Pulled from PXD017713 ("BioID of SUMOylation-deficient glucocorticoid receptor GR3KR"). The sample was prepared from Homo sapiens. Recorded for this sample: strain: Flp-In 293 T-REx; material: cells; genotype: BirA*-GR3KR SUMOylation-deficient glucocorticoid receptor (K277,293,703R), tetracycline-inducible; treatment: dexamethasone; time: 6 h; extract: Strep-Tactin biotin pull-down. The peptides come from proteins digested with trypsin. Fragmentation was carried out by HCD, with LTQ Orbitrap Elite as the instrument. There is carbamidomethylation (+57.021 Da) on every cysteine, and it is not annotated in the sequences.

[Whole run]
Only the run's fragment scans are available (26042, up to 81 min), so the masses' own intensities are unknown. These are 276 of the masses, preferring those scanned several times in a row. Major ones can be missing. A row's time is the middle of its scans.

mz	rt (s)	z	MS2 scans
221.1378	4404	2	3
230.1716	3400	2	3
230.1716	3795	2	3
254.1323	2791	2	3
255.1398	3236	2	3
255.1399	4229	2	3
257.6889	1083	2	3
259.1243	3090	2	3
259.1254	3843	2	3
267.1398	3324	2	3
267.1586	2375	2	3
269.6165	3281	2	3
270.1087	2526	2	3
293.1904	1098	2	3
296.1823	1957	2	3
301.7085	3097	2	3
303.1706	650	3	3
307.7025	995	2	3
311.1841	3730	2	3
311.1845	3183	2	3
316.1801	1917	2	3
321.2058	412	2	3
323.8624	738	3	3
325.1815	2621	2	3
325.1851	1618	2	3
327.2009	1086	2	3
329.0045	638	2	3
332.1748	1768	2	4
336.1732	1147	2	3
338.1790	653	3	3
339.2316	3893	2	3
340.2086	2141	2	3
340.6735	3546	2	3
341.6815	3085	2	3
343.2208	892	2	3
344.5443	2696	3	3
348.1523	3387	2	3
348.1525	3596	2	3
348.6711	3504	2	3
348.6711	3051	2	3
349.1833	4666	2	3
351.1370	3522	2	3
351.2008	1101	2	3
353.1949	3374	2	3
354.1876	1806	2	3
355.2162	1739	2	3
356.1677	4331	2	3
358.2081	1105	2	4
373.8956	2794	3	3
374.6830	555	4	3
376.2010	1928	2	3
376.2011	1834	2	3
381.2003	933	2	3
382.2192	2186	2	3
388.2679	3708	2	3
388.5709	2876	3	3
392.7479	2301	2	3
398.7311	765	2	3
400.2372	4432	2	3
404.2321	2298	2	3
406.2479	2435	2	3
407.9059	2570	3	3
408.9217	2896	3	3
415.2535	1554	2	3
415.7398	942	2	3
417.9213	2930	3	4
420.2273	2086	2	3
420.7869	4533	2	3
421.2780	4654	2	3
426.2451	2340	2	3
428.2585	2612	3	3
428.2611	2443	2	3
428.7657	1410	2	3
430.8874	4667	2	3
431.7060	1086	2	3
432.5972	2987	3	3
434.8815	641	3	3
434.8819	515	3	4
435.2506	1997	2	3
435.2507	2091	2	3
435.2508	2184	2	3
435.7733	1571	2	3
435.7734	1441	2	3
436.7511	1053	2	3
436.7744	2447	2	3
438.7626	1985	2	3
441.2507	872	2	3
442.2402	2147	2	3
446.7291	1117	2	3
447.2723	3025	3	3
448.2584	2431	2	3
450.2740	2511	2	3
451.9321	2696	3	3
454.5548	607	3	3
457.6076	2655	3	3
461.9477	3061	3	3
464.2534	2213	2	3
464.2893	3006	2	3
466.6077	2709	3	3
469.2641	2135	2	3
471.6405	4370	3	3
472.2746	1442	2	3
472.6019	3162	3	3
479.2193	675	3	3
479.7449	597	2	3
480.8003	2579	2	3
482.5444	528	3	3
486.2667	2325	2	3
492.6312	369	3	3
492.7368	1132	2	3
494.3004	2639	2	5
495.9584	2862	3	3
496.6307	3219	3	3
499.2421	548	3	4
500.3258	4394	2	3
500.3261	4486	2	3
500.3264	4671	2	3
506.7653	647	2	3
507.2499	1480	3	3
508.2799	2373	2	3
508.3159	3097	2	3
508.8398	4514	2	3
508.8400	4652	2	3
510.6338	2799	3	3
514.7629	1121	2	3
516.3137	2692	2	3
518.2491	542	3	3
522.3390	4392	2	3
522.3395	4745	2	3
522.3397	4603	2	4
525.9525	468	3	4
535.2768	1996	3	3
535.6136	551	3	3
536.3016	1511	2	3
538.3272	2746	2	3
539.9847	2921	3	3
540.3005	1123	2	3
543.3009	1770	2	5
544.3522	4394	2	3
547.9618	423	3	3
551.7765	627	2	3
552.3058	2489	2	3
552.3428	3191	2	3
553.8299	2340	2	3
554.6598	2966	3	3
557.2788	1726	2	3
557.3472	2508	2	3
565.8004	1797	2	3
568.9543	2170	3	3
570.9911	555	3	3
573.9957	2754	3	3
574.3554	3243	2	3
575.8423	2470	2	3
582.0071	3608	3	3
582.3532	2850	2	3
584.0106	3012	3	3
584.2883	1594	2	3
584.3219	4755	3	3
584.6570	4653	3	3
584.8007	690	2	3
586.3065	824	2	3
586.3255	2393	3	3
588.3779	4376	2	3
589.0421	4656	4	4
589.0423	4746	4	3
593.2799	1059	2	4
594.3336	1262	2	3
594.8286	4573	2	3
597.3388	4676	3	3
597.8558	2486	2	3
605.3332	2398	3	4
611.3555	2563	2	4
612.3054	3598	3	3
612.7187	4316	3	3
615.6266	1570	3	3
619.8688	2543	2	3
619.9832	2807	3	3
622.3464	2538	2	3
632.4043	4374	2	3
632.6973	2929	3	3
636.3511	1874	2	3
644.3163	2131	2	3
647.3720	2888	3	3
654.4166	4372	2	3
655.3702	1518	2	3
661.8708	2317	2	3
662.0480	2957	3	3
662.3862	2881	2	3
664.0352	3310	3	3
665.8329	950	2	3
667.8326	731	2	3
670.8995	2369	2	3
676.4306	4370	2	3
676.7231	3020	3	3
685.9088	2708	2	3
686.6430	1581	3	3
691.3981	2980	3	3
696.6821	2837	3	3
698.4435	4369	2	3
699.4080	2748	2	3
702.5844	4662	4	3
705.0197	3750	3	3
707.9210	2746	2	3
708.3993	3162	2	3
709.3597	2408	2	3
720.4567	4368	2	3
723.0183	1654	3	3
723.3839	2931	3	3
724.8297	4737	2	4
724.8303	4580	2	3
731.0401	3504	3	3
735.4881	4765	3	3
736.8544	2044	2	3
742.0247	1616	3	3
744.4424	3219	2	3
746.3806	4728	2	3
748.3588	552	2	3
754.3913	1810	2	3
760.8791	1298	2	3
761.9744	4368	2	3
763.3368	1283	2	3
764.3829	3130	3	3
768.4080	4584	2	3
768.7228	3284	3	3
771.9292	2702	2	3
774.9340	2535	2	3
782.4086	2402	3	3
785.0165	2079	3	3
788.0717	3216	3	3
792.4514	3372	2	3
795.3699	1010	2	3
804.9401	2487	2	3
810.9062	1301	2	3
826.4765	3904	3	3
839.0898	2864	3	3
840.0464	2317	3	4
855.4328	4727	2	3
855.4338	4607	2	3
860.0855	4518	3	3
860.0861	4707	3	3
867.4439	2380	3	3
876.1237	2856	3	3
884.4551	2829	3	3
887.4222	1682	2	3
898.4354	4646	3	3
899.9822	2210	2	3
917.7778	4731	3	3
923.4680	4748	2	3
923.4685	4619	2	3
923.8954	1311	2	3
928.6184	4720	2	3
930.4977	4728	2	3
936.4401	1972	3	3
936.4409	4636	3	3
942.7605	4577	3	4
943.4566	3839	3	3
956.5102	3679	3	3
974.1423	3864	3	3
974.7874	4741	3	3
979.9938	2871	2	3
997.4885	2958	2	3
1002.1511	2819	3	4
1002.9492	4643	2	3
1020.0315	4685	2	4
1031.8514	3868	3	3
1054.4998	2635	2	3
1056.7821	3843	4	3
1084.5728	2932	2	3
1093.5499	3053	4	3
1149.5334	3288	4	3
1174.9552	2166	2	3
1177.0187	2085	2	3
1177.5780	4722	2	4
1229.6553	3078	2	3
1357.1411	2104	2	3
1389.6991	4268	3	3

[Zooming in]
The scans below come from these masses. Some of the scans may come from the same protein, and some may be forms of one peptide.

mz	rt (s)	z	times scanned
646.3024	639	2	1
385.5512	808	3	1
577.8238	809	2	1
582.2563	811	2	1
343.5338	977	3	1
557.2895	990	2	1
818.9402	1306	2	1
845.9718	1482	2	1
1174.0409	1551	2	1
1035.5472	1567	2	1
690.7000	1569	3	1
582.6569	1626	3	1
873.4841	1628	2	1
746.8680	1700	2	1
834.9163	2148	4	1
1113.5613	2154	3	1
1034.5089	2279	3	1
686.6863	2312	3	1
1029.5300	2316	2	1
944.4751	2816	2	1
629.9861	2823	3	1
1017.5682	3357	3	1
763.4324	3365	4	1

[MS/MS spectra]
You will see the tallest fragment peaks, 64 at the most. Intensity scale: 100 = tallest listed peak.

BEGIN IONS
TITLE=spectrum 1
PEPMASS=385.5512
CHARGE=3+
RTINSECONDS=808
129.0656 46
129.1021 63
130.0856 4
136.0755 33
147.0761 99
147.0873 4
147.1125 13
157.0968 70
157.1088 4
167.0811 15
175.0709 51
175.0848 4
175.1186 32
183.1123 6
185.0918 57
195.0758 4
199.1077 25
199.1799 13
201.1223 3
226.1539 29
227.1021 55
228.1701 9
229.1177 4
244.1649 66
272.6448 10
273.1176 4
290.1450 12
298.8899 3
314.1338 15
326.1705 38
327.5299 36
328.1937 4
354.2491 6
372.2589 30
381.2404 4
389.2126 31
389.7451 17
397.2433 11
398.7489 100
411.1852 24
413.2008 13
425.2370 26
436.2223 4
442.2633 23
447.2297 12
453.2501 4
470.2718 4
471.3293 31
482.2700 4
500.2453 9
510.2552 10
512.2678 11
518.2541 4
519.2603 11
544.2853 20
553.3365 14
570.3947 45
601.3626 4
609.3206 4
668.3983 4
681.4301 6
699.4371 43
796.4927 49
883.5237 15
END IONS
Interpretation: SSPSPEVVKPK
How sure: firm
Alternative assignments: none
Fragment assignments: 147.1125: y1; 244.1649: y2; 372.2589: y3; 471.3293: y4; 570.3947: y5; 699.4371: y6; 796.4927: y7; 398.7489: y7++; 883.5237: y8; 442.2633: y8++; 327.5299: y9+++; 175.0709: b2; 129.1021: y1-H2O; 130.0856: y1-NH3; 226.1539: y2-H2O; 354.2491: y3-H2O; 681.4301: y6-H2O; 389.7451: y7-H2O++; 147.0761: a2; 157.0968: int(SP-CO); 167.0811: int(SP-H2O); 185.0918: int(SP); 199.1077: int(PE-CO); 201.1223: int(EV-CO); 227.1021: int(PE); 228.1701: int(VK); 229.1177: int(EV); 314.1338: int(SPE); 326.1705: int(PEV); 411.1852: int(PSPE); 413.2008: int(SPEV); 425.2370: int(PEVV); 510.2552: int(PSPEV); 553.3365: int(PEVVK); 609.3206: int(PSPEVV)

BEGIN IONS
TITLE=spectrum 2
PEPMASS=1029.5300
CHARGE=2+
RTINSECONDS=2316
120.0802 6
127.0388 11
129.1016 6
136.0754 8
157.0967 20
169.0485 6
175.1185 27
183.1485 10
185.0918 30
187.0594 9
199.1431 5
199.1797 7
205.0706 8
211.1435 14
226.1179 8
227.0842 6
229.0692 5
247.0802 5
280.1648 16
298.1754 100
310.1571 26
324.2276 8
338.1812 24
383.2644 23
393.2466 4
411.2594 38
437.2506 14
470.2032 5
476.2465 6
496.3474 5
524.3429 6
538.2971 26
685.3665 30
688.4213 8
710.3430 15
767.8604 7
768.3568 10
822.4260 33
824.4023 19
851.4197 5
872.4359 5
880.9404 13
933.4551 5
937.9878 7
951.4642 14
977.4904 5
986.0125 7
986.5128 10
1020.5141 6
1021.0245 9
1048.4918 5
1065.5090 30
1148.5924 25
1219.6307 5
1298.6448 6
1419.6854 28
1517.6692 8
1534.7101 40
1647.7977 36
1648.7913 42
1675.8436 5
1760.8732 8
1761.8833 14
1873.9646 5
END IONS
Interpretation: SPLIIDK[Biotin]NEHFTVYR
How sure: good
Alternative assignments: none
Fragment assignments: 175.1185: y1; 338.1812: y2; 437.2506: y3; 538.2971: y4; 685.3665: y5; 822.4260: y6; 951.4642: y7; 1065.5090: y8; 1419.6854: y9; 710.3430: y9++; 1534.7101: y10; 767.8604: y10++; 1647.7977: y11; 824.4023: y11++; 1760.8732: y12; 880.9404: y12++; 1873.9646: y13; 986.0125: y14++; 185.0918: b2; 298.1754: b3; 411.2594: b4; 524.3429: b5; 933.4551: y7-H2O; 1048.4918: y8-NH3; 1517.6692: y10-NH3; 872.4359: y12-NH3++; 977.4904: y14-NH3++; 280.1648: b3-H2O; 393.2466: b4-H2O; 157.0967: a2; 383.2644: a4; 496.3474: a5; 1020.5141: parent-H2O++; 183.1485: int(PL-CO); 211.1435: int(PL); 324.2276: int(PLI); 470.2032: int(DK[Biotin]); 120.0802: imm(F); 136.0754: imm(Y); 768.3568: y10++ isotope; 986.5128: y14++ isotope; 1021.0245: parent-H2O++ isotope; 1648.7913: y11 isotope; 1761.8833: y12 isotope

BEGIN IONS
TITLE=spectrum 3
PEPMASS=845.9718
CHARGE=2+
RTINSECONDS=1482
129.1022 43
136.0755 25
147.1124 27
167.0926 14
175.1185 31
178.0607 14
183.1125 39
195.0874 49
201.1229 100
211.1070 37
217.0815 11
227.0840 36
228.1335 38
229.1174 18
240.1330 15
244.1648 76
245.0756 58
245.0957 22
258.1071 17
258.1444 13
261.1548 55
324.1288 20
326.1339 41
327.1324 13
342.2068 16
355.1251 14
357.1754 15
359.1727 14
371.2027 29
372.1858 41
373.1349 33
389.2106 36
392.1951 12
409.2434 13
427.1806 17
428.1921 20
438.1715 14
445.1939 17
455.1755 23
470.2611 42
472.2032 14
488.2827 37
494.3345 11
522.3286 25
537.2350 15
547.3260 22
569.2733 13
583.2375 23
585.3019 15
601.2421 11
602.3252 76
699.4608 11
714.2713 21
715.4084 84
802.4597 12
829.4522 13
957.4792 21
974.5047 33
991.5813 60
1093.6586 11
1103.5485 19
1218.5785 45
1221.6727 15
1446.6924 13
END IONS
Interpretation: VQESQKPPTLIPEPK
How sure: good
Alternative assignments: none
Fragment assignments: 147.1124: y1; 244.1648: y2; 470.2611: y4; 991.5813: y9; 228.1335: b2; 357.1754: b3; 1221.6727: b11; 129.1022: y1-H2O; 211.1070: b2-NH3; 427.1806: b4-NH3

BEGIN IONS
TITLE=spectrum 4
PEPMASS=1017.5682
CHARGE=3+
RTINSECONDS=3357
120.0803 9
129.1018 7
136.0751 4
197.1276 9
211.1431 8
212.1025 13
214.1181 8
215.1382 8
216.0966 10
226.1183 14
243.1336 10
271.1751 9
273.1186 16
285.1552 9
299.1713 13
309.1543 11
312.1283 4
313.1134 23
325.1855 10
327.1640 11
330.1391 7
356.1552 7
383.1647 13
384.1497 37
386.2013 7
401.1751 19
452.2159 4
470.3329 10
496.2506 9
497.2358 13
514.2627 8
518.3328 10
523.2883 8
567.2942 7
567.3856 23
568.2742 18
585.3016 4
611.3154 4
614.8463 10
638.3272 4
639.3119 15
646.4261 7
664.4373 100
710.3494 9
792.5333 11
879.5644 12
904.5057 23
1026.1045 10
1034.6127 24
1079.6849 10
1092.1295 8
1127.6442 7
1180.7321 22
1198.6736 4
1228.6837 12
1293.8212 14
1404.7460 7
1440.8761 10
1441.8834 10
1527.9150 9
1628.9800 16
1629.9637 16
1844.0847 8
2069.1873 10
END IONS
Interpretation: QSNALAAAAANPQTLTSFITSLSKPPPLIK
How sure: firm
Alternative assignments: none
Fragment assignments: 470.3329: y4; 567.3856: y5; 664.4373: y6; 792.5333: y7; 879.5644: y8; 1079.6849: y10; 1180.7321: y11; 1293.8212: y12; 1440.8761: y13; 1527.9150: y14; 1628.9800: y15; 1034.6127: y19++; 216.0966: b2; 330.1391: b3; 401.1751: b4; 514.2627: b5; 585.3016: b6; 129.1018: y1-H2O; 1026.1045: y19-NH3++; 312.1283: b3-H2O; 313.1134: b3-NH3; 383.1647: b4-H2O; 384.1497: b4-NH3; 496.2506: b5-H2O; 497.2358: b5-NH3; 567.2942: b6-H2O; 568.2742: b6-NH3; 638.3272: b7-H2O; 639.3119: b7-NH3; 710.3494: b8-NH3; 1404.7460: b15-H2O; 197.1276: int(TL-H2O); 211.1431: int(PL); 212.1025: int(NP); 214.1181: int(AAA); 215.1382: int(TL); 226.1183: int(PQ); 273.1186: int(SNA); 285.1552: int(AAAA); 299.1713: int(NAL); 309.1543: int(PQT-H2O); 327.1640: int(PQT); 386.2013: int(SNAL); 518.3328: int(PPPLI); 120.0803: imm(F); 1441.8834: y13 isotope

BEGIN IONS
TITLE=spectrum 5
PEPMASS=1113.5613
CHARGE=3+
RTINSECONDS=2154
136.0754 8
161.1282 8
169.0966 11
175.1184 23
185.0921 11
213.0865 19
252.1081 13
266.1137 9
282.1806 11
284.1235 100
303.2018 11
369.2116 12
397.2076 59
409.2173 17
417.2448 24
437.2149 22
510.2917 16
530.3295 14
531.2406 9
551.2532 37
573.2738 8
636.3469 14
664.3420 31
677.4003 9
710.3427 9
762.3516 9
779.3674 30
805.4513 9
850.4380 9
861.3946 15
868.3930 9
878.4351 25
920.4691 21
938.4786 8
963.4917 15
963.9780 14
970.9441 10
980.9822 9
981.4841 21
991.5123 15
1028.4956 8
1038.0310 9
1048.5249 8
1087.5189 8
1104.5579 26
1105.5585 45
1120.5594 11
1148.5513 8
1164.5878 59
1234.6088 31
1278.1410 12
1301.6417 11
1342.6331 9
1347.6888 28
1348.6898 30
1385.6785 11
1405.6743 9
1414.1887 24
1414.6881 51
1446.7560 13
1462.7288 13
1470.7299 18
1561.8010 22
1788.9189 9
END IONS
Interpretation: DPALIGSETGANHISPFLSQHPFPLHSSSHR at M+2
How sure: good
Alternative assignments: none
Fragment assignments: 175.1184: y1; 573.2738: y5; 920.4691: y8; 1164.5878: y10; 1301.6417: y11; 980.9822: y17++; 1385.6785: y25++; 1414.1887: y26++; 1470.7299: y27++; 213.0865: b2; 284.1235: b3; 397.2076: b4; 510.2917: b5; 1405.6743: y26-NH3++; 266.1137: b3-H2O; 185.0921: a2; 369.2116: a4; 282.1806: int(PAL); 981.4841: y17++ isotope; 1414.6881: y26++ isotope

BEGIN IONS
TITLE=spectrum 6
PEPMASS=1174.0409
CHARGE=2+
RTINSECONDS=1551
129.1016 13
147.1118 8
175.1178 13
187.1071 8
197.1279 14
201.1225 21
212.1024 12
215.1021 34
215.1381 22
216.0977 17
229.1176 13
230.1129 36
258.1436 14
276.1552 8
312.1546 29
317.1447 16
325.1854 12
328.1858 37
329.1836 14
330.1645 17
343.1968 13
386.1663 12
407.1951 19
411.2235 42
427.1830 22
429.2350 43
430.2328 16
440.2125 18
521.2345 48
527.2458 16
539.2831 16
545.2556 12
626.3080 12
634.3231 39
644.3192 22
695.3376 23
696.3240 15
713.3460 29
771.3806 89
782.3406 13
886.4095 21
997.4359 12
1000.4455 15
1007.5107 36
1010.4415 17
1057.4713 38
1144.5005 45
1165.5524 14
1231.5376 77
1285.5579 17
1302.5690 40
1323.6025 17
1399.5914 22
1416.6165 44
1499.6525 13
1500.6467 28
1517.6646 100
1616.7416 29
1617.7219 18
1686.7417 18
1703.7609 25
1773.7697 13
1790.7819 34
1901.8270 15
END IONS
Interpretation: VDLTQSSVTNASSGNDHLNMEK
How sure: firm
Alternative assignments: none
Fragment assignments: 147.1118: y1; 276.1552: y2; 407.1951: y3; 521.2345: y4; 634.3231: y5; 771.3806: y6; 886.4095: y7; 1000.4455: y8; 1057.4713: y9; 1144.5005: y10; 1231.5376: y11; 1302.5690: y12; 1416.6165: y13; 1517.6646: y14; 1616.7416: y15; 1703.7609: y16; 1790.7819: y17; 1010.4415: y19++; 215.1021: b2; 328.1858: b3; 429.2350: b4; 644.3192: b6; 129.1016: y1-H2O; 258.1436: y2-H2O; 1285.5579: y12-NH3; 1399.5914: y13-NH3; 1499.6525: y14-H2O; 1500.6467: y14-NH3; 1686.7417: y16-NH3; 1773.7697: y17-NH3; 1901.8270: y18-NH3; 411.2235: b4-H2O; 539.2831: b5-H2O; 626.3080: b6-H2O; 713.3460: b7-H2O; 187.1071: a2; 197.1279: int(LT-H2O); 201.1225: int(VT); 212.1024: int(TQ-H2O); 215.1381: int(LT); 216.0977: int(QS); 229.1176: int(DL); 230.1129: int(TQ); 312.1546: int(DLT-H2O); 317.1447: int(TQS); 325.1854: int(LTQ-H2O); 330.1645: int(DLT); 343.1968: int(LTQ)

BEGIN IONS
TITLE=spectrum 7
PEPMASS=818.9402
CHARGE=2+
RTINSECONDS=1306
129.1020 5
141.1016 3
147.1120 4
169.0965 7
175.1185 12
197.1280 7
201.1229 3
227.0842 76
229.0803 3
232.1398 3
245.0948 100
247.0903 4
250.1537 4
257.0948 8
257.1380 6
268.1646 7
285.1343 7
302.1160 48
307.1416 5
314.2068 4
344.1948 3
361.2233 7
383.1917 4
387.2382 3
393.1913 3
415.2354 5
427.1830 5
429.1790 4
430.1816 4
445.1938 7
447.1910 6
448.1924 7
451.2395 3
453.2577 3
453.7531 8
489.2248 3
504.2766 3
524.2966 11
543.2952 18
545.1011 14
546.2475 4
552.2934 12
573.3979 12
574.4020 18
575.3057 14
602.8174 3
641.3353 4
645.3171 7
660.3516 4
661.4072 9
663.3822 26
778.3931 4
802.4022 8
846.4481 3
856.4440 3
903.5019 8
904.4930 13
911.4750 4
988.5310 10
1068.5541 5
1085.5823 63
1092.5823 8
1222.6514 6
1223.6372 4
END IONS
Interpretation: APVFHPPIHHSLER
How sure: firm
Alternative assignments: none
Fragment assignments: 175.1185: y1; 504.2766: y4; 641.3353: y5; 778.3931: y6; 988.5310: y8; 1085.5823: y9; 543.2952: y9++; 1222.6514: y10; 169.0965: b2; 268.1646: b3; 415.2354: b4; 552.2934: b5; 1068.5541: y9-NH3; 602.8174: y10-H2O++; 250.1537: b3-H2O; 141.1016: a2; 387.2382: a4; 524.2966: a5; 344.1948: int(PVF)

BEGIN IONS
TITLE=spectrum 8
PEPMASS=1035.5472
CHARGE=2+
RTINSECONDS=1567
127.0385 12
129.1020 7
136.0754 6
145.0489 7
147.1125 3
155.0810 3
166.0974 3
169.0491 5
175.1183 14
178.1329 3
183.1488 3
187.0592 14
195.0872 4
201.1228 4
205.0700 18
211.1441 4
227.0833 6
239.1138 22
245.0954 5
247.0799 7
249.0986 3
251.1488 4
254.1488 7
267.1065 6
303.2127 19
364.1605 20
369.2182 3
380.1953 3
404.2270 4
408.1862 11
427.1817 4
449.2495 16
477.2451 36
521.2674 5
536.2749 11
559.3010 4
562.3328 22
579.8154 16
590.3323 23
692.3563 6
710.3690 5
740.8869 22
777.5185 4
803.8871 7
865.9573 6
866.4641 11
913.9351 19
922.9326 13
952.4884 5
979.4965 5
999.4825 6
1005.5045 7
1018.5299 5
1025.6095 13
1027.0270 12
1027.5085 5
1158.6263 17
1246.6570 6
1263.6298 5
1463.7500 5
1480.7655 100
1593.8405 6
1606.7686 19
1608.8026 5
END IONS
Interpretation: IPEHLPHQIASHSVTTFR
How sure: firm
Alternative assignments: none
Fragment assignments: 175.1183: y1; 1005.5045: y9; 1246.6570: y11; 692.3563: y12++; 1480.7655: y13; 740.8869: y13++; 1593.8405: y14; 865.9573: y15++; 211.1441: b2; 477.2451: b4; 590.3323: b5; 952.4884: b8; 1463.7500: y13-NH3; 183.1488: a2; 449.2495: a4; 562.3328: a5; 1027.0270: parent-NH3++; 364.1605: int(PEH); 380.1953: int(EHL); 866.4641: y15++ isotope

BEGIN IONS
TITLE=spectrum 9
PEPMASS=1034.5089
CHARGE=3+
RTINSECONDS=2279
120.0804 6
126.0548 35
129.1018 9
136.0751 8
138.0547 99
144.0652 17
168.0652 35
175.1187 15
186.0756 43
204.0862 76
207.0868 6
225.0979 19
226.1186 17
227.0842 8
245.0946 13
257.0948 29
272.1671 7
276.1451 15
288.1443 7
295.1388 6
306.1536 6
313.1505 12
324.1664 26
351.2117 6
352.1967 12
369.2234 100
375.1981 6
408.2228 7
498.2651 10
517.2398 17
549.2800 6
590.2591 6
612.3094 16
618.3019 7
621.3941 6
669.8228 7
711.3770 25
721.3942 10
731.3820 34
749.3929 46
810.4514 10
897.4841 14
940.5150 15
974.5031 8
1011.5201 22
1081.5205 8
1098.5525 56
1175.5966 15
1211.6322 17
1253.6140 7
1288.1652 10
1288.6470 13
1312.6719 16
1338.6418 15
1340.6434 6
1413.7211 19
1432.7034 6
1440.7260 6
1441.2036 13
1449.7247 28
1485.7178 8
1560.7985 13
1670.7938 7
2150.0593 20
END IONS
Interpretation: HSVPQSLPQSNYFTTLSNSVVNEPPR and O-linked sugar of composition HexNAc1 (+203.079 Da), position not fixed by the fragments
How sure: good
Alternative assignments: none
Fragment assignments: 175.1187: y1; 272.1671: y2; 369.2234: y3; 498.2651: y4; 612.3094: y5; 711.3770: y6; 810.4514: y7; 897.4841: y8; 1011.5201: y9; 1098.5525: y10; 1211.6322: y11; 1312.6719: y12; 1413.7211: y13; 1560.7985: y14; 2150.0593: y19; 225.0979: b2; 324.1664: b3; 549.2800: b5; 749.3929: b7; 375.1981: b7++; 974.5031: b9; 1175.5966: b11; 1338.6418: b12; 669.8228: b12++; 1485.7178: b13; 351.2117: y3-H2O; 352.1967: y3-NH3; 1081.5205: y10-NH3; 207.0868: b2-H2O; 306.1536: b3-H2O; 618.3019: b6-H2O; 731.3820: b7-H2O; 1670.7938: b15-NH3; 721.3942: a7; 138.0547: oxonium HexNAc fragment; 144.0652: oxonium HexNAc fragment; 168.0652: oxonium HexNAc-2H2O; 186.0756: oxonium HexNAc-H2O; 204.0862: oxonium HexNAc; 1449.7247: Y0++; 226.1186: int(PQ); 295.1388: int(PQS-H2O); 313.1505: int(PQS); 590.2591: int(PQSNY); 120.0804: imm(F); 136.0751: imm(Y)

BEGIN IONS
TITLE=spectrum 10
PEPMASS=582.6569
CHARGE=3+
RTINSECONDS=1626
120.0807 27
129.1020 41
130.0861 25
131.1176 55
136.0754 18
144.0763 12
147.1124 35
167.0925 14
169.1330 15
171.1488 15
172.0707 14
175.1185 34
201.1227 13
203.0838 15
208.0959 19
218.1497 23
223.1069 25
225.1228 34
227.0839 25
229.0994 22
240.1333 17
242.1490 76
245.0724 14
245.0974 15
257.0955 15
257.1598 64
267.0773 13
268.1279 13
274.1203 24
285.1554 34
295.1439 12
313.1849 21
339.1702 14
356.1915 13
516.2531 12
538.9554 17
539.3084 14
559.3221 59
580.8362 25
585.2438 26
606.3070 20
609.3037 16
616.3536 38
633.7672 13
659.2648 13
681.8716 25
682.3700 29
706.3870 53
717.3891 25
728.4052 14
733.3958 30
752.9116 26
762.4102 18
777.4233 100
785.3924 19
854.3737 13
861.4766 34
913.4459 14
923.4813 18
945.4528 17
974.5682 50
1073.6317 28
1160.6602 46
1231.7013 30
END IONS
Interpretation: LQAAMASVIVRPSSSTK
How sure: firm
Alternative assignments: none
Fragment assignments: 147.1124: y1; 606.3070: y6; 762.4102: y7; 861.4766: y8; 974.5682: y9; 1073.6317: y10; 1160.6602: y11; 580.8362: y11++; 1231.7013: y12; 616.3536: y12++; 681.8716: y13++; 717.3891: y14++; 752.9116: y15++; 242.1490: b2; 313.1849: b3; 706.3870: b14++; 129.1020: y1-H2O; 130.0861: y1-NH3; 295.1439: y6-NH3++; 225.1228: b2-NH3; 274.1203: int(AAM); 682.3700: y13++ isotope

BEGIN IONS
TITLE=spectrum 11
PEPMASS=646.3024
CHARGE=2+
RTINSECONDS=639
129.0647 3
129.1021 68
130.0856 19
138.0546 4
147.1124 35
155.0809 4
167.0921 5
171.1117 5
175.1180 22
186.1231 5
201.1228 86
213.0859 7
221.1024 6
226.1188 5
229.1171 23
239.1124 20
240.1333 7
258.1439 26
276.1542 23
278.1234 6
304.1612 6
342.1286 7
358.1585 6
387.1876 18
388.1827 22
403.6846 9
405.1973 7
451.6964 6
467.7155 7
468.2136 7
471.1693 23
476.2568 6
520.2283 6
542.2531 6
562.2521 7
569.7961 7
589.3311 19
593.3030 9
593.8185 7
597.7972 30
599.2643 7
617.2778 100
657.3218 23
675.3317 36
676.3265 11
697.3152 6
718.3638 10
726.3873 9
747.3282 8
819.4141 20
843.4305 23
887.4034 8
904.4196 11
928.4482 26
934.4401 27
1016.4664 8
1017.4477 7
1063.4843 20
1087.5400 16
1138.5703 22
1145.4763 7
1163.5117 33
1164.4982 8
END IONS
Interpretation: KGSDSSIPDEEK
How sure: firm
Alternative assignments: none
Fragment assignments: 147.1124: y1; 276.1542: y2; 405.1973: y3; 520.2283: y4; 617.2778: y5; 904.4196: y8; 1163.5117: y11; 186.1231: b2; 388.1827: b4; 562.2521: b6; 675.3317: b7; 887.4034: b9; 1016.4664: b10; 1145.4763: b11; 129.1021: y1-H2O; 130.0856: y1-NH3; 258.1439: y2-H2O; 387.1876: y3-H2O; 599.2643: y5-H2O; 657.3218: b7-H2O; 342.1286: int(PDE); 471.1693: int(PDEE)

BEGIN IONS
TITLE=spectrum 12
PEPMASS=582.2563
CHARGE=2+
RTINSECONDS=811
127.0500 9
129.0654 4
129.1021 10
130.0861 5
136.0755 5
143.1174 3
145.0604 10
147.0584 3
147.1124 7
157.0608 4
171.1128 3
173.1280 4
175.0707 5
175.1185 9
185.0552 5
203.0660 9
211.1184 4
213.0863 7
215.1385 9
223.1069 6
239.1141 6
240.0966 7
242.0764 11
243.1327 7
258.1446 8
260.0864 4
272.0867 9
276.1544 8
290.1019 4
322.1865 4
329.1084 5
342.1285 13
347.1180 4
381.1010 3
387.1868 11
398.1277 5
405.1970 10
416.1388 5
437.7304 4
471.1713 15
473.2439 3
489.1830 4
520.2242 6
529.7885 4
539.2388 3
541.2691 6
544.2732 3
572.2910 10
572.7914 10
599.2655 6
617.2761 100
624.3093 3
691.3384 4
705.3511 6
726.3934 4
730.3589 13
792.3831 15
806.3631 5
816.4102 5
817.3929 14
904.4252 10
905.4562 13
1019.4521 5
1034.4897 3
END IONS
Against scan 11, the neutral mass is about 128.09 Da lighter. Shared peaks include that scan's y1, y2, y3, y4, y5 and y8. Moved by the same mass: scan 11's b4 to 260.0864 (b3 here).
Interpretation: GSDSSIPDEEK
How sure: firm
Alternative assignments: none
Fragment assignments: 147.1124: y1; 276.1544: y2; 405.1970: y3; 520.2242: y4; 617.2761: y5; 730.3589: y6; 817.3929: y7; 904.4252: y8; 1019.4521: y9; 145.0604: b2; 260.0864: b3; 347.1180: b4; 129.1021: y1-H2O; 130.0861: y1-NH3; 258.1446: y2-H2O; 387.1868: y3-H2O; 599.2655: y5-H2O; 127.0500: b2-H2O; 242.0764: b3-H2O; 329.1084: b4-H2O; 416.1388: b5-H2O; 157.0608: int(SS-H2O); 175.0707: int(SS); 185.0552: int(SD-H2O); 203.0660: int(SD); 213.0863: int(PD); 342.1285: int(PDE); 471.1713: int(PDEE)

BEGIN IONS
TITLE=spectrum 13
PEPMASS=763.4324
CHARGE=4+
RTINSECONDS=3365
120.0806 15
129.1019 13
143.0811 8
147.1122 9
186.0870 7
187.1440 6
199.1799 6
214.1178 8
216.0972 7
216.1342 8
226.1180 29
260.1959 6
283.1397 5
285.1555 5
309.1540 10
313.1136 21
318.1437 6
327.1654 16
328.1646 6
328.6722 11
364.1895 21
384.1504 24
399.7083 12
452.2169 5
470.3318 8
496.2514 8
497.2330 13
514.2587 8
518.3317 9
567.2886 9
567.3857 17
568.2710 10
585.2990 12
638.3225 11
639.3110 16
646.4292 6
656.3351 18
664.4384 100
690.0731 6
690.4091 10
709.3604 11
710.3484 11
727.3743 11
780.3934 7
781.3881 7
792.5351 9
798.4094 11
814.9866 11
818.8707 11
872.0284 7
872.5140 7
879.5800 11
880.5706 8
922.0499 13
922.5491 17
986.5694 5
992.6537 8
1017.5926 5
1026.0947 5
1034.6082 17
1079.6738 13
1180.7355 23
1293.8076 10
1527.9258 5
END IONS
The same neutral mass as scan 4, in a different charge state and at about the same time. Recurring here: scan 4's y6, y7, y8, y10, y11, y12, y14 and y19++.
Interpretation: QSNALAAAAANPQTLTSFITSLSKPPPLIK
How sure: good
Alternative assignments: none
Fragment assignments: 147.1122: y1; 260.1959: y2; 187.1440: y3++; 470.3318: y4; 567.3857: y5; 664.4384: y6; 792.5351: y7; 879.5800: y8; 992.6537: y9; 1079.6738: y10; 1180.7355: y11; 1293.8076: y12; 1527.9258: y14; 814.9866: y15++; 922.0499: y17++; 1034.6082: y19++; 690.0731: y19+++; 216.0972: b2; 514.2587: b5; 585.2990: b6; 656.3351: b7; 727.3743: b8; 798.4094: b9; 129.1019: y1-H2O; 1026.0947: y19-NH3++; 313.1136: b3-NH3; 384.1504: b4-NH3; 496.2514: b5-H2O; 497.2330: b5-NH3; 567.2886: b6-H2O; 568.2710: b6-NH3; 638.3225: b7-H2O; 639.3110: b7-NH3; 709.3604: b8-H2O; 710.3484: b8-NH3; 780.3934: b9-H2O; 781.3881: b9-NH3; 143.0811: int(AA); 186.0870: int(NA); 214.1178: int(AAA); 216.1342: int(SK); 226.1180: int(PQ); 283.1397: int(ANP); 285.1555: int(AAAA); 309.1540: int(PQT-H2O); 327.1654: int(PQT); 518.3317: int(PPPLI); 120.0806: imm(F); 690.4091: y19+++ isotope; 922.5491: y17++ isotope

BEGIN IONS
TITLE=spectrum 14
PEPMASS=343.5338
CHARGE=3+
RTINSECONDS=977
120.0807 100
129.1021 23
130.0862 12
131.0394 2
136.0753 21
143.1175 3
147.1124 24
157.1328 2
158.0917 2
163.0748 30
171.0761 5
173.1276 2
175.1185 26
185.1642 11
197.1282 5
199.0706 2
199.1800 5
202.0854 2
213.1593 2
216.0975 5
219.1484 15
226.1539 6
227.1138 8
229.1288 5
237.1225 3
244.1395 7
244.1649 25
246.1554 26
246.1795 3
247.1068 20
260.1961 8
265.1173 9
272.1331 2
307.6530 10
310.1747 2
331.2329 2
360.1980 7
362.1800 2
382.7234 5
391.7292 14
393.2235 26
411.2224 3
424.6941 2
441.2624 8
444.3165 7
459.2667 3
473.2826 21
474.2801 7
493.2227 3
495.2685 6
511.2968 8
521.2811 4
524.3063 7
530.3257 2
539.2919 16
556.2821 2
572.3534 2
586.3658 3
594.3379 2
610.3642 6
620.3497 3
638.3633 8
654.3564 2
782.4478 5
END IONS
Interpretation: FVSRPPTPK
How sure: good
Alternative assignments: none
Fragment assignments: 147.1124: y1; 244.1649: y2; 782.4478: y7; 391.7292: y7++; 441.2624: y8++; 129.1021: y1-H2O; 130.0862: y1-NH3; 226.1539: y2-H2O; 382.7234: y7-H2O++; 219.1484: a2; 120.0807: imm(F)

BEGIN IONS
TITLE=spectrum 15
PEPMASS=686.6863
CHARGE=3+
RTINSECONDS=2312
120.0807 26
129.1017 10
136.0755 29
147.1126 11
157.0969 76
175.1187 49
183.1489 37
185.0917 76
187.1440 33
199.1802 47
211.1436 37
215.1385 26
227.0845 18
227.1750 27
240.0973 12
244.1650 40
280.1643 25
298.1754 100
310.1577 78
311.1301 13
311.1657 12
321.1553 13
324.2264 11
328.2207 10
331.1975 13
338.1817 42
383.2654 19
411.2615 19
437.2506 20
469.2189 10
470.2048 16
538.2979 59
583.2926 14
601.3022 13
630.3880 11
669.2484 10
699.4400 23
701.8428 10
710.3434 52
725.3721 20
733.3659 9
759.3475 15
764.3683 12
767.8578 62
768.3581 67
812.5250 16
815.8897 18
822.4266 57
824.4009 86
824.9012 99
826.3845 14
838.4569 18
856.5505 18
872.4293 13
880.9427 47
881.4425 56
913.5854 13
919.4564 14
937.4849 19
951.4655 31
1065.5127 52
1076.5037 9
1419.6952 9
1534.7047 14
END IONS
Same neutral mass as scan 2, at another charge and at about the same time. The peaks in common include that scan's y7, y8, y9, y9++, y10, y10++, y11++ and y12++.
Interpretation: SPLIIDK[Biotin]NEHFTVYR
How sure: good
Alternative assignments: none
Fragment assignments: 175.1187: y1; 338.1817: y2; 437.2506: y3; 538.2979: y4; 822.4266: y6; 951.4655: y7; 1065.5127: y8; 1419.6952: y9; 710.3434: y9++; 1534.7047: y10; 767.8578: y10++; 824.4009: y11++; 880.9427: y12++; 937.4849: y13++; 185.0917: b2; 298.1754: b3; 411.2615: b4; 321.1553: y2-NH3; 759.3475: y10-NH3++; 815.8897: y11-NH3++; 872.4293: y12-NH3++; 280.1643: b3-H2O; 157.0969: a2; 383.2654: a4; 183.1489: int(PL-CO); 199.1802: int(LI-CO); 211.1436: int(PL); 227.1750: int(LI); 324.2264: int(PLI); 469.2189: int(K[Biotin]N); 470.2048: int(DK[Biotin]); 583.2926: int(IDK[Biotin]); 120.0807: imm(F); 136.0755: imm(Y); 768.3581: y10++ isotope; 824.9012: y11++ isotope; 881.4425: y12++ isotope

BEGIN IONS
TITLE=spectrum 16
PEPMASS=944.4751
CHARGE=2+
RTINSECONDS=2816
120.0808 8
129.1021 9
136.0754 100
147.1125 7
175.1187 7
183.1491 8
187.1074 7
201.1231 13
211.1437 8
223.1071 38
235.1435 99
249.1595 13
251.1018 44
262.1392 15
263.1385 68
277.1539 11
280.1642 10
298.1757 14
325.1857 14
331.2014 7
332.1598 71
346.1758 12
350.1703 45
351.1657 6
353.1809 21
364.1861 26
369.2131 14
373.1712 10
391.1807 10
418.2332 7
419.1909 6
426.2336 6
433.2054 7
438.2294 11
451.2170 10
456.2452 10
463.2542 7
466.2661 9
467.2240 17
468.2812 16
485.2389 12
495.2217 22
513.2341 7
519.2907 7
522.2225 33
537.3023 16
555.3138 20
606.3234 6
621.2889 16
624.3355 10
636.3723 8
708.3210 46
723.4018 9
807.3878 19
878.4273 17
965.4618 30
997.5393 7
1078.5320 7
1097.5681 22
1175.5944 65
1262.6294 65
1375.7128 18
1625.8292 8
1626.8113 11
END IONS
Interpretation: YVSYISPLSAVSVMEDK
How sure: firm
Alternative assignments: none
Fragment assignments: 147.1125: y1; 262.1392: y2; 391.1807: y3; 522.2225: y4; 621.2889: y5; 708.3210: y6; 807.3878: y7; 878.4273: y8; 965.4618: y9; 1078.5320: y10; 1175.5944: y11; 1262.6294: y12; 1375.7128: y13; 263.1385: b2; 350.1703: b3; 513.2341: b4; 1626.8113: b15; 129.1021: y1-H2O; 373.1712: y3-H2O; 332.1598: b3-H2O; 495.2217: b4-H2O; 235.1435: a2; 485.2389: a4; 183.1491: int(PL-CO); 187.1074: int(VS); 201.1231: int(IS); 211.1437: int(PL); 223.1071: int(SY-CO); 249.1595: int(YI-CO); 251.1018: int(SY); 277.1539: int(YI); 280.1642: int(ISP-H2O); 298.1757: int(ISP); 346.1758: int(SYI-H2O); 364.1861: int(SYI); 369.2131: int(PLSA); 451.2170: int(SYIS); 463.2542: int(VSYI); 468.2812: int(PLSAV); 555.3138: int(PLSAVS); 136.0754: imm(Y)

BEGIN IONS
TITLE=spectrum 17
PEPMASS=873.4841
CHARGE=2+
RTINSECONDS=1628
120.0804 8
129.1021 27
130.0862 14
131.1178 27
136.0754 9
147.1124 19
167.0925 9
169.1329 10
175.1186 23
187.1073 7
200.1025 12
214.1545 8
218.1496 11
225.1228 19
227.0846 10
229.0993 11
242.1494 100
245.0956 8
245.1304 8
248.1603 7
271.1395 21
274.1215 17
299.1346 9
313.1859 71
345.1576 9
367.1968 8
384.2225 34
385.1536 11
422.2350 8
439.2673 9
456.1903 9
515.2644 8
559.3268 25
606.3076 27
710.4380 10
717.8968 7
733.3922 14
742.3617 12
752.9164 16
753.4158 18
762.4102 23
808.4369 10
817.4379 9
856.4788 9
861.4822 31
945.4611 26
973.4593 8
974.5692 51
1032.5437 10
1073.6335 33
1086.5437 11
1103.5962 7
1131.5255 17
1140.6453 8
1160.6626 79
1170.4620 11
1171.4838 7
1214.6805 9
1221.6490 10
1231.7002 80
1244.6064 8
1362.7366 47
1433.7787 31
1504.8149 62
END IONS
The same neutral mass as scan 10, at another charge and at about the same time. Recurring here: that scan's y6, y7, y8, y9, y10, y11, y12 and y15++.
Interpretation: LQAAMASVIVRPSSSTK
How sure: firm
Alternative assignments: none
Fragment assignments: 147.1124: y1; 248.1603: y2; 606.3076: y6; 762.4102: y7; 861.4822: y8; 974.5692: y9; 1073.6335: y10; 1160.6626: y11; 1231.7002: y12; 1362.7366: y13; 1433.7787: y14; 1504.8149: y15; 752.9164: y15++; 242.1494: b2; 313.1859: b3; 384.2225: b4; 515.2644: b5; 1140.6453: b11; 129.1021: y1-H2O; 130.0862: y1-NH3; 422.2350: y8-H2O++; 1214.6805: y12-NH3; 808.4369: y16-NH3++; 225.1228: b2-NH3; 367.1968: b4-NH3; 214.1545: a2; 187.1073: int(SV); 200.1025: int(QA); 271.1395: int(QAA); 274.1215: int(AAM); 345.1576: int(AAMA); 753.4158: y15++ isotope

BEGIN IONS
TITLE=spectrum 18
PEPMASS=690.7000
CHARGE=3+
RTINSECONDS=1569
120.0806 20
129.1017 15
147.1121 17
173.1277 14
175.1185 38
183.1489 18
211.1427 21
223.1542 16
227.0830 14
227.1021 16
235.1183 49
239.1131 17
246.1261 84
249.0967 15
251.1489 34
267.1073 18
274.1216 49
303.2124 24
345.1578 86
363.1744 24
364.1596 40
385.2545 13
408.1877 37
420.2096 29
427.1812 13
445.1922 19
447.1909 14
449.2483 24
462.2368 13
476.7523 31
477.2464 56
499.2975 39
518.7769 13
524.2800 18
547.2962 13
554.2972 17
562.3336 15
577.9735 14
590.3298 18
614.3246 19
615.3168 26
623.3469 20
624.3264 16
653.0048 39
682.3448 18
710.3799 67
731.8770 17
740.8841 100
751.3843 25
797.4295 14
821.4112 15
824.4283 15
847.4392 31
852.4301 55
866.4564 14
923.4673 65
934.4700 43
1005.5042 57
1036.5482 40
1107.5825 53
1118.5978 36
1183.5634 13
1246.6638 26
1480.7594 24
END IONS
Same neutral mass as scan 8, in a different charge state and at about the same time. The peaks in common include scan 8's b2, b4, b5, y1, y9, y11, y13 and y13++.
Interpretation: IPEHLPHQIASHSVTTFR
How sure: firm
Alternative assignments: none
Fragment assignments: 175.1185: y1; 524.2800: y4; 623.3469: y5; 710.3799: y6; 847.4392: y7; 934.4700: y8; 1005.5042: y9; 1118.5978: y10; 1246.6638: y11; 1480.7594: y13; 740.8841: y13++; 797.4295: y14++; 653.0048: y17+++; 211.1427: b2; 477.2464: b4; 590.3298: b5; 824.4283: b7; 476.7523: b8++; 615.3168: y11-NH3++; 731.8770: y13-H2O++; 866.4564: b16-NH3++; 183.1489: a2; 449.2483: a4; 562.3336: a5; 363.1744: int(PHQ); 364.1596: int(PEH); 547.2962: int(PHQIA); 120.0806: imm(F)

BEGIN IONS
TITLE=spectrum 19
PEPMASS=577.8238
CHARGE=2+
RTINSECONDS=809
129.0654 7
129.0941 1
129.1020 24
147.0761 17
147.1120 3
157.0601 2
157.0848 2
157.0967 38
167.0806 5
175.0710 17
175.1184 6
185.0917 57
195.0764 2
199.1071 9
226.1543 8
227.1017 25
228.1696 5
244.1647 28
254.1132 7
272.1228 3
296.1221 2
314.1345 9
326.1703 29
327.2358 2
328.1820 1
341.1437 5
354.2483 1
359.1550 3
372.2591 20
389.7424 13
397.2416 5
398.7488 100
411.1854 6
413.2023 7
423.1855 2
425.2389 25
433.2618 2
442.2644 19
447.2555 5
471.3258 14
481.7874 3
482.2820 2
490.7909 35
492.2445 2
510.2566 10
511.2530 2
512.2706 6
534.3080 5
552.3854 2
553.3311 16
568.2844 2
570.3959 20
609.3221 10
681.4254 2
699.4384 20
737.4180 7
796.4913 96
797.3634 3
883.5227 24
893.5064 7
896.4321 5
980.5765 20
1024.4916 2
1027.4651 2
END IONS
Same neutral mass as scan 1, in a different charge state and at about the same time. Recurring here: scan 1's y3, y4, y5, y6, y7, y7++, y8 and y8++.
Interpretation: SSPSPEVVKPK
How sure: firm
Alternative assignments: none
Fragment assignments: 147.1120: y1; 244.1647: y2; 372.2591: y3; 471.3258: y4; 570.3959: y5; 699.4384: y6; 796.4913: y7; 398.7488: y7++; 883.5227: y8; 442.2644: y8++; 980.5765: y9; 490.7909: y9++; 534.3080: y10++; 175.0710: b2; 272.1228: b3; 359.1550: b4; 129.1020: y1-H2O; 226.1543: y2-H2O; 354.2483: y3-H2O; 681.4254: y6-H2O; 389.7424: y7-H2O++; 433.2618: y8-H2O++; 481.7874: y9-H2O++; 482.2820: y9-NH3++; 157.0601: b2-H2O; 254.1132: b3-H2O; 341.1437: b4-H2O; 147.0761: a2; 157.0967: int(SP-CO); 167.0806: int(SP-H2O); 185.0917: int(SP); 199.1071: int(PE-CO); 227.1017: int(PE); 228.1696: int(VK); 296.1221: int(SPE-H2O); 314.1345: int(SPE); 326.1703: int(PEV); 327.2358: int(VVK); 411.1854: int(PSPE); 413.2023: int(SPEV); 425.2389: int(PEVV); 510.2566: int(PSPEV); 553.3311: int(PEVVK); 609.3221: int(PSPEVV)

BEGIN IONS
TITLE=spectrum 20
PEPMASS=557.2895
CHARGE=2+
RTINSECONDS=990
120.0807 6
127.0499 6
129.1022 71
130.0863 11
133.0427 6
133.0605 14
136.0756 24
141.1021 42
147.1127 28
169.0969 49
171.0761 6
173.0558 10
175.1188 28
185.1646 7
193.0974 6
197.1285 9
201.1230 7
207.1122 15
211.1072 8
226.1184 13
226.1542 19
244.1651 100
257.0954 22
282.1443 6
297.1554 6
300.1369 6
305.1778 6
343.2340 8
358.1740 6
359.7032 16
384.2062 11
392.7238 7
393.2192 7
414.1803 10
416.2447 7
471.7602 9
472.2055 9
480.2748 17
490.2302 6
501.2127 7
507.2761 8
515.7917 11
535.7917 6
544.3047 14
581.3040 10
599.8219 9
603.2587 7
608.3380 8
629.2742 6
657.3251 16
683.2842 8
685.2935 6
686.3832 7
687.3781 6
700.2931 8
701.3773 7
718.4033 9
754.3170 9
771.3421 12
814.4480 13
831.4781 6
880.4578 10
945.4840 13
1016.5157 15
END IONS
Interpretation: PAMNSQAAVPK
How sure: firm
Alternative assignments: none
Fragment assignments: 147.1127: y1; 244.1651: y2; 343.2340: y3; 814.4480: y8; 945.4840: y9; 1016.5157: y10; 169.0969: b2; 300.1369: b3; 414.1803: b4; 501.2127: b5; 629.2742: b6; 771.3421: b8; 129.1022: y1-H2O; 130.0863: y1-NH3; 226.1542: y2-H2O; 683.2842: b7-NH3; 754.3170: b8-NH3; 141.1021: a2; 358.1740: int(SQAA)

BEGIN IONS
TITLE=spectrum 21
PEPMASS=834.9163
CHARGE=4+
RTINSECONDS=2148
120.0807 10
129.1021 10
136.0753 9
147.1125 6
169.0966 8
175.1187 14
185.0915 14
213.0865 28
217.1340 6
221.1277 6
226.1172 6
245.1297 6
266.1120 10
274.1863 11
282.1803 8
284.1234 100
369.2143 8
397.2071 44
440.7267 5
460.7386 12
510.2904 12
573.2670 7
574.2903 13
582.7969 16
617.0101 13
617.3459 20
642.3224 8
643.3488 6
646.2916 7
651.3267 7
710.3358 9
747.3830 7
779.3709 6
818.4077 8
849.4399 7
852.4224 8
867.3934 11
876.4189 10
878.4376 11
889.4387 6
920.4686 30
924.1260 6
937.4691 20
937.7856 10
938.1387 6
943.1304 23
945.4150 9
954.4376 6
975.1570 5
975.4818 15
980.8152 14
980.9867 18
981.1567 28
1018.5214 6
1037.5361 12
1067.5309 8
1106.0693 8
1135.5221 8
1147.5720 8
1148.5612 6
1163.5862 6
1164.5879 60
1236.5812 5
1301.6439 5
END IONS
Interpretation: DPALIGSETGANHISPFLSQHPFPLHSSSHR
How sure: firm
Alternative assignments: none
Fragment assignments: 175.1187: y1; 573.2670: y5; 710.3358: y6; 920.4686: y8; 460.7386: y8++; 1067.5309: y9; 1164.5879: y10; 582.7969: y10++; 1301.6439: y11; 651.3267: y11++; 937.4691: y16++; 980.9867: y17++; 1037.5361: y18++; 1106.0693: y19++; 818.4077: y22+++; 924.1260: y25+++; 943.1304: y26+++; 980.8152: y27+++; 213.0865: b2; 284.1234: b3; 397.2071: b4; 510.2904: b5; 1018.5214: b20++; 1147.5720: y10-NH3; 574.2903: y10-NH3++; 642.3224: y11-H2O++; 266.1120: b3-H2O; 185.0915: a2; 369.2143: a4; 169.0966: int(PA); 217.1340: int(PF-CO); 245.1297: int(PF); 282.1803: int(PAL); 120.0807: imm(F); 981.1567: y27+++ isotope

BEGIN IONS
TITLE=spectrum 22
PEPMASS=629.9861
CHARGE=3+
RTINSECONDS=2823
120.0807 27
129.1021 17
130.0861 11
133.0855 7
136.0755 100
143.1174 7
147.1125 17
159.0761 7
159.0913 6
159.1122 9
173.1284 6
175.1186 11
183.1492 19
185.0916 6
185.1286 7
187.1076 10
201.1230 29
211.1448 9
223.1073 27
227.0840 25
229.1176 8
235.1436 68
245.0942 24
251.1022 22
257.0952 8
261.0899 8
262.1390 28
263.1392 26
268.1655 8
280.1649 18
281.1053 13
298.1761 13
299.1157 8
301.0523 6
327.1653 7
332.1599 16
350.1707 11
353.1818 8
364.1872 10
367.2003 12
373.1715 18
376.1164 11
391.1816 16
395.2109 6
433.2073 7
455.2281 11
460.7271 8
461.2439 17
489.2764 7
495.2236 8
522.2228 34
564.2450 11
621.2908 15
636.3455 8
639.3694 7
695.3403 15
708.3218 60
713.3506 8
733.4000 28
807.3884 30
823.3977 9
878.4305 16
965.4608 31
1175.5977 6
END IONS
The same neutral mass as scan 16, at another charge and at about the same time. Recurring here: scan 16's y3, y4, y5, y6, y7, y8, y9 and y11.
Interpretation: YVSYISPLSAVSVMEDK
How sure: firm
Alternative assignments: none
Fragment assignments: 147.1125: y1; 262.1390: y2; 391.1816: y3; 522.2228: y4; 621.2908: y5; 708.3218: y6; 807.3884: y7; 878.4305: y8; 965.4608: y9; 1175.5977: y11; 263.1392: b2; 350.1707: b3; 713.3506: b6; 129.1021: y1-H2O; 130.0861: y1-NH3; 373.1715: y3-H2O; 332.1599: b3-H2O; 495.2236: b4-H2O; 695.3403: b6-H2O; 235.1436: a2; 159.0761: int(SA); 159.1122: int(VS-CO); 173.1284: int(IS-CO); 183.1492: int(PL-CO); 185.0916: int(SP); 187.1076: int(VS); 201.1230: int(IS); 211.1448: int(PL); 223.1073: int(SY-CO); 251.1022: int(SY); 261.0899: int(ME); 280.1649: int(ISP-H2O); 298.1761: int(ISP); 364.1872: int(SYI); 376.1164: int(MED); 136.0755: imm(Y)

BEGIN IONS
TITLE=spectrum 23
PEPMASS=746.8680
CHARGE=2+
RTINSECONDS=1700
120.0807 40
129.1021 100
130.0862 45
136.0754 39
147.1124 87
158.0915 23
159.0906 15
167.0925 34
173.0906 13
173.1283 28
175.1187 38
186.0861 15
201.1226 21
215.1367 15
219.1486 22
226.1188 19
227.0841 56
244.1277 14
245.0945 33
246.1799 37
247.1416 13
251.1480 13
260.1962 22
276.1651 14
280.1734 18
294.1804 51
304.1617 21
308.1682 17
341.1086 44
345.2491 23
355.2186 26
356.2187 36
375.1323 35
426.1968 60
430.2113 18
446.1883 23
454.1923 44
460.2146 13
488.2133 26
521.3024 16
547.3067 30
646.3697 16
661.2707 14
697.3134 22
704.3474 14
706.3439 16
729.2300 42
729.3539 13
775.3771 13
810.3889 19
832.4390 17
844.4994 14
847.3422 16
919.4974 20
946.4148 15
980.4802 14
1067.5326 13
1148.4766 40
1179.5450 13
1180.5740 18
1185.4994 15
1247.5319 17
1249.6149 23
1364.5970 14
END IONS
Interpretation: KDSDQSWVSDVVK
How sure: firm
Alternative assignments: none
Fragment assignments: 147.1124: y1; 246.1799: y2; 345.2491: y3; 547.3067: y5; 646.3697: y6; 832.4390: y7; 919.4974: y8; 1249.6149: y11; 244.1277: b2; 446.1883: b4; 661.2707: b6; 847.3422: b7; 946.4148: b8; 1148.4766: b10; 1247.5319: b11; 129.1021: y1-H2O; 130.0862: y1-NH3; 226.1188: b2-H2O; 460.2146: int(SWVS); 488.2133: int(WVSD); 159.0906: imm(W)

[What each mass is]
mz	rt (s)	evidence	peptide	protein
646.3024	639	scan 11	KGSDSSIPDEEK	JMJD1C
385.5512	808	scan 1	SSPSPEVVKPK	JMJD1C
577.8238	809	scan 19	SSPSPEVVKPK	JMJD1C
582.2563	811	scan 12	GSDSSIPDEEK	JMJD1C
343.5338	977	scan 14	FVSRPPTPK	JMJD1C
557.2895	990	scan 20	PAMNSQAAVPK	JMJD1C
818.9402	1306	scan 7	APVFHPPIHHSLER	JMJD1C
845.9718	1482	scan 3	VQESQKPPTLIPEPK	JMJD1C
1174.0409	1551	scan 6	VDLTQSSVTNASSGNDHLNMEK	JMJD1C
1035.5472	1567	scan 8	IPEHLPHQIASHSVTTFR	JMJD1C
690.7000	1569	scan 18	IPEHLPHQIASHSVTTFR	JMJD1C
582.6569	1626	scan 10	LQAAMASVIVRPSSSTK	JMJD1C
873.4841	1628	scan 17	LQAAMASVIVRPSSSTK	JMJD1C
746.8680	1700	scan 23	KDSDQSWVSDVVK	JMJD1C
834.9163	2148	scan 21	DPALIGSETGANHISPFLSQHPFPLHSSSHR	JMJD1C
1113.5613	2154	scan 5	DPALIGSETGANHISPFLSQHPFPLHSSSHR at M+2	JMJD1C
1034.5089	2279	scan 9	HSVPQSLPQSNYFTTLSNSVVNEPPR and O-linked sugar of composition HexNAc1 (+203.079 Da), position not fixed by the fragments	JMJD1C
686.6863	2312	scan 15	SPLIIDK[Biotin]NEHFTVYR	JMJD1C
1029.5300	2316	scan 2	SPLIIDK[Biotin]NEHFTVYR	JMJD1C
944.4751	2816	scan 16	YVSYISPLSAVSVMEDK	JMJD1C
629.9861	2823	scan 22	YVSYISPLSAVSVMEDK	JMJD1C
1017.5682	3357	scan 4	QSNALAAAAANPQTLTSFITSLSKPPPLIK	JMJD1C
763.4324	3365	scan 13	QSNALAAAAANPQTLTSFITSLSKPPPLIK	JMJD1C

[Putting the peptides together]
- Scans 1, 2, 3, 4, 5, 6, 7, 8, 9, 10, 11, 12, 13, 14, 15, 16, 17, 18, 19, 20, 21, 22 and 23: 16 peptides of Probable JmjC domain-containing histone demethylation protein 2C (JMJD1C, Q15652). These scans cover residues 287-297, 315-326, 499-507, 559-593, 596-612, 638-648, 701-746, 1082-1107, 1122-1151, 1163-1180, 1206-1219, 1244-1258 and 1298-1314 of its 2540 residues.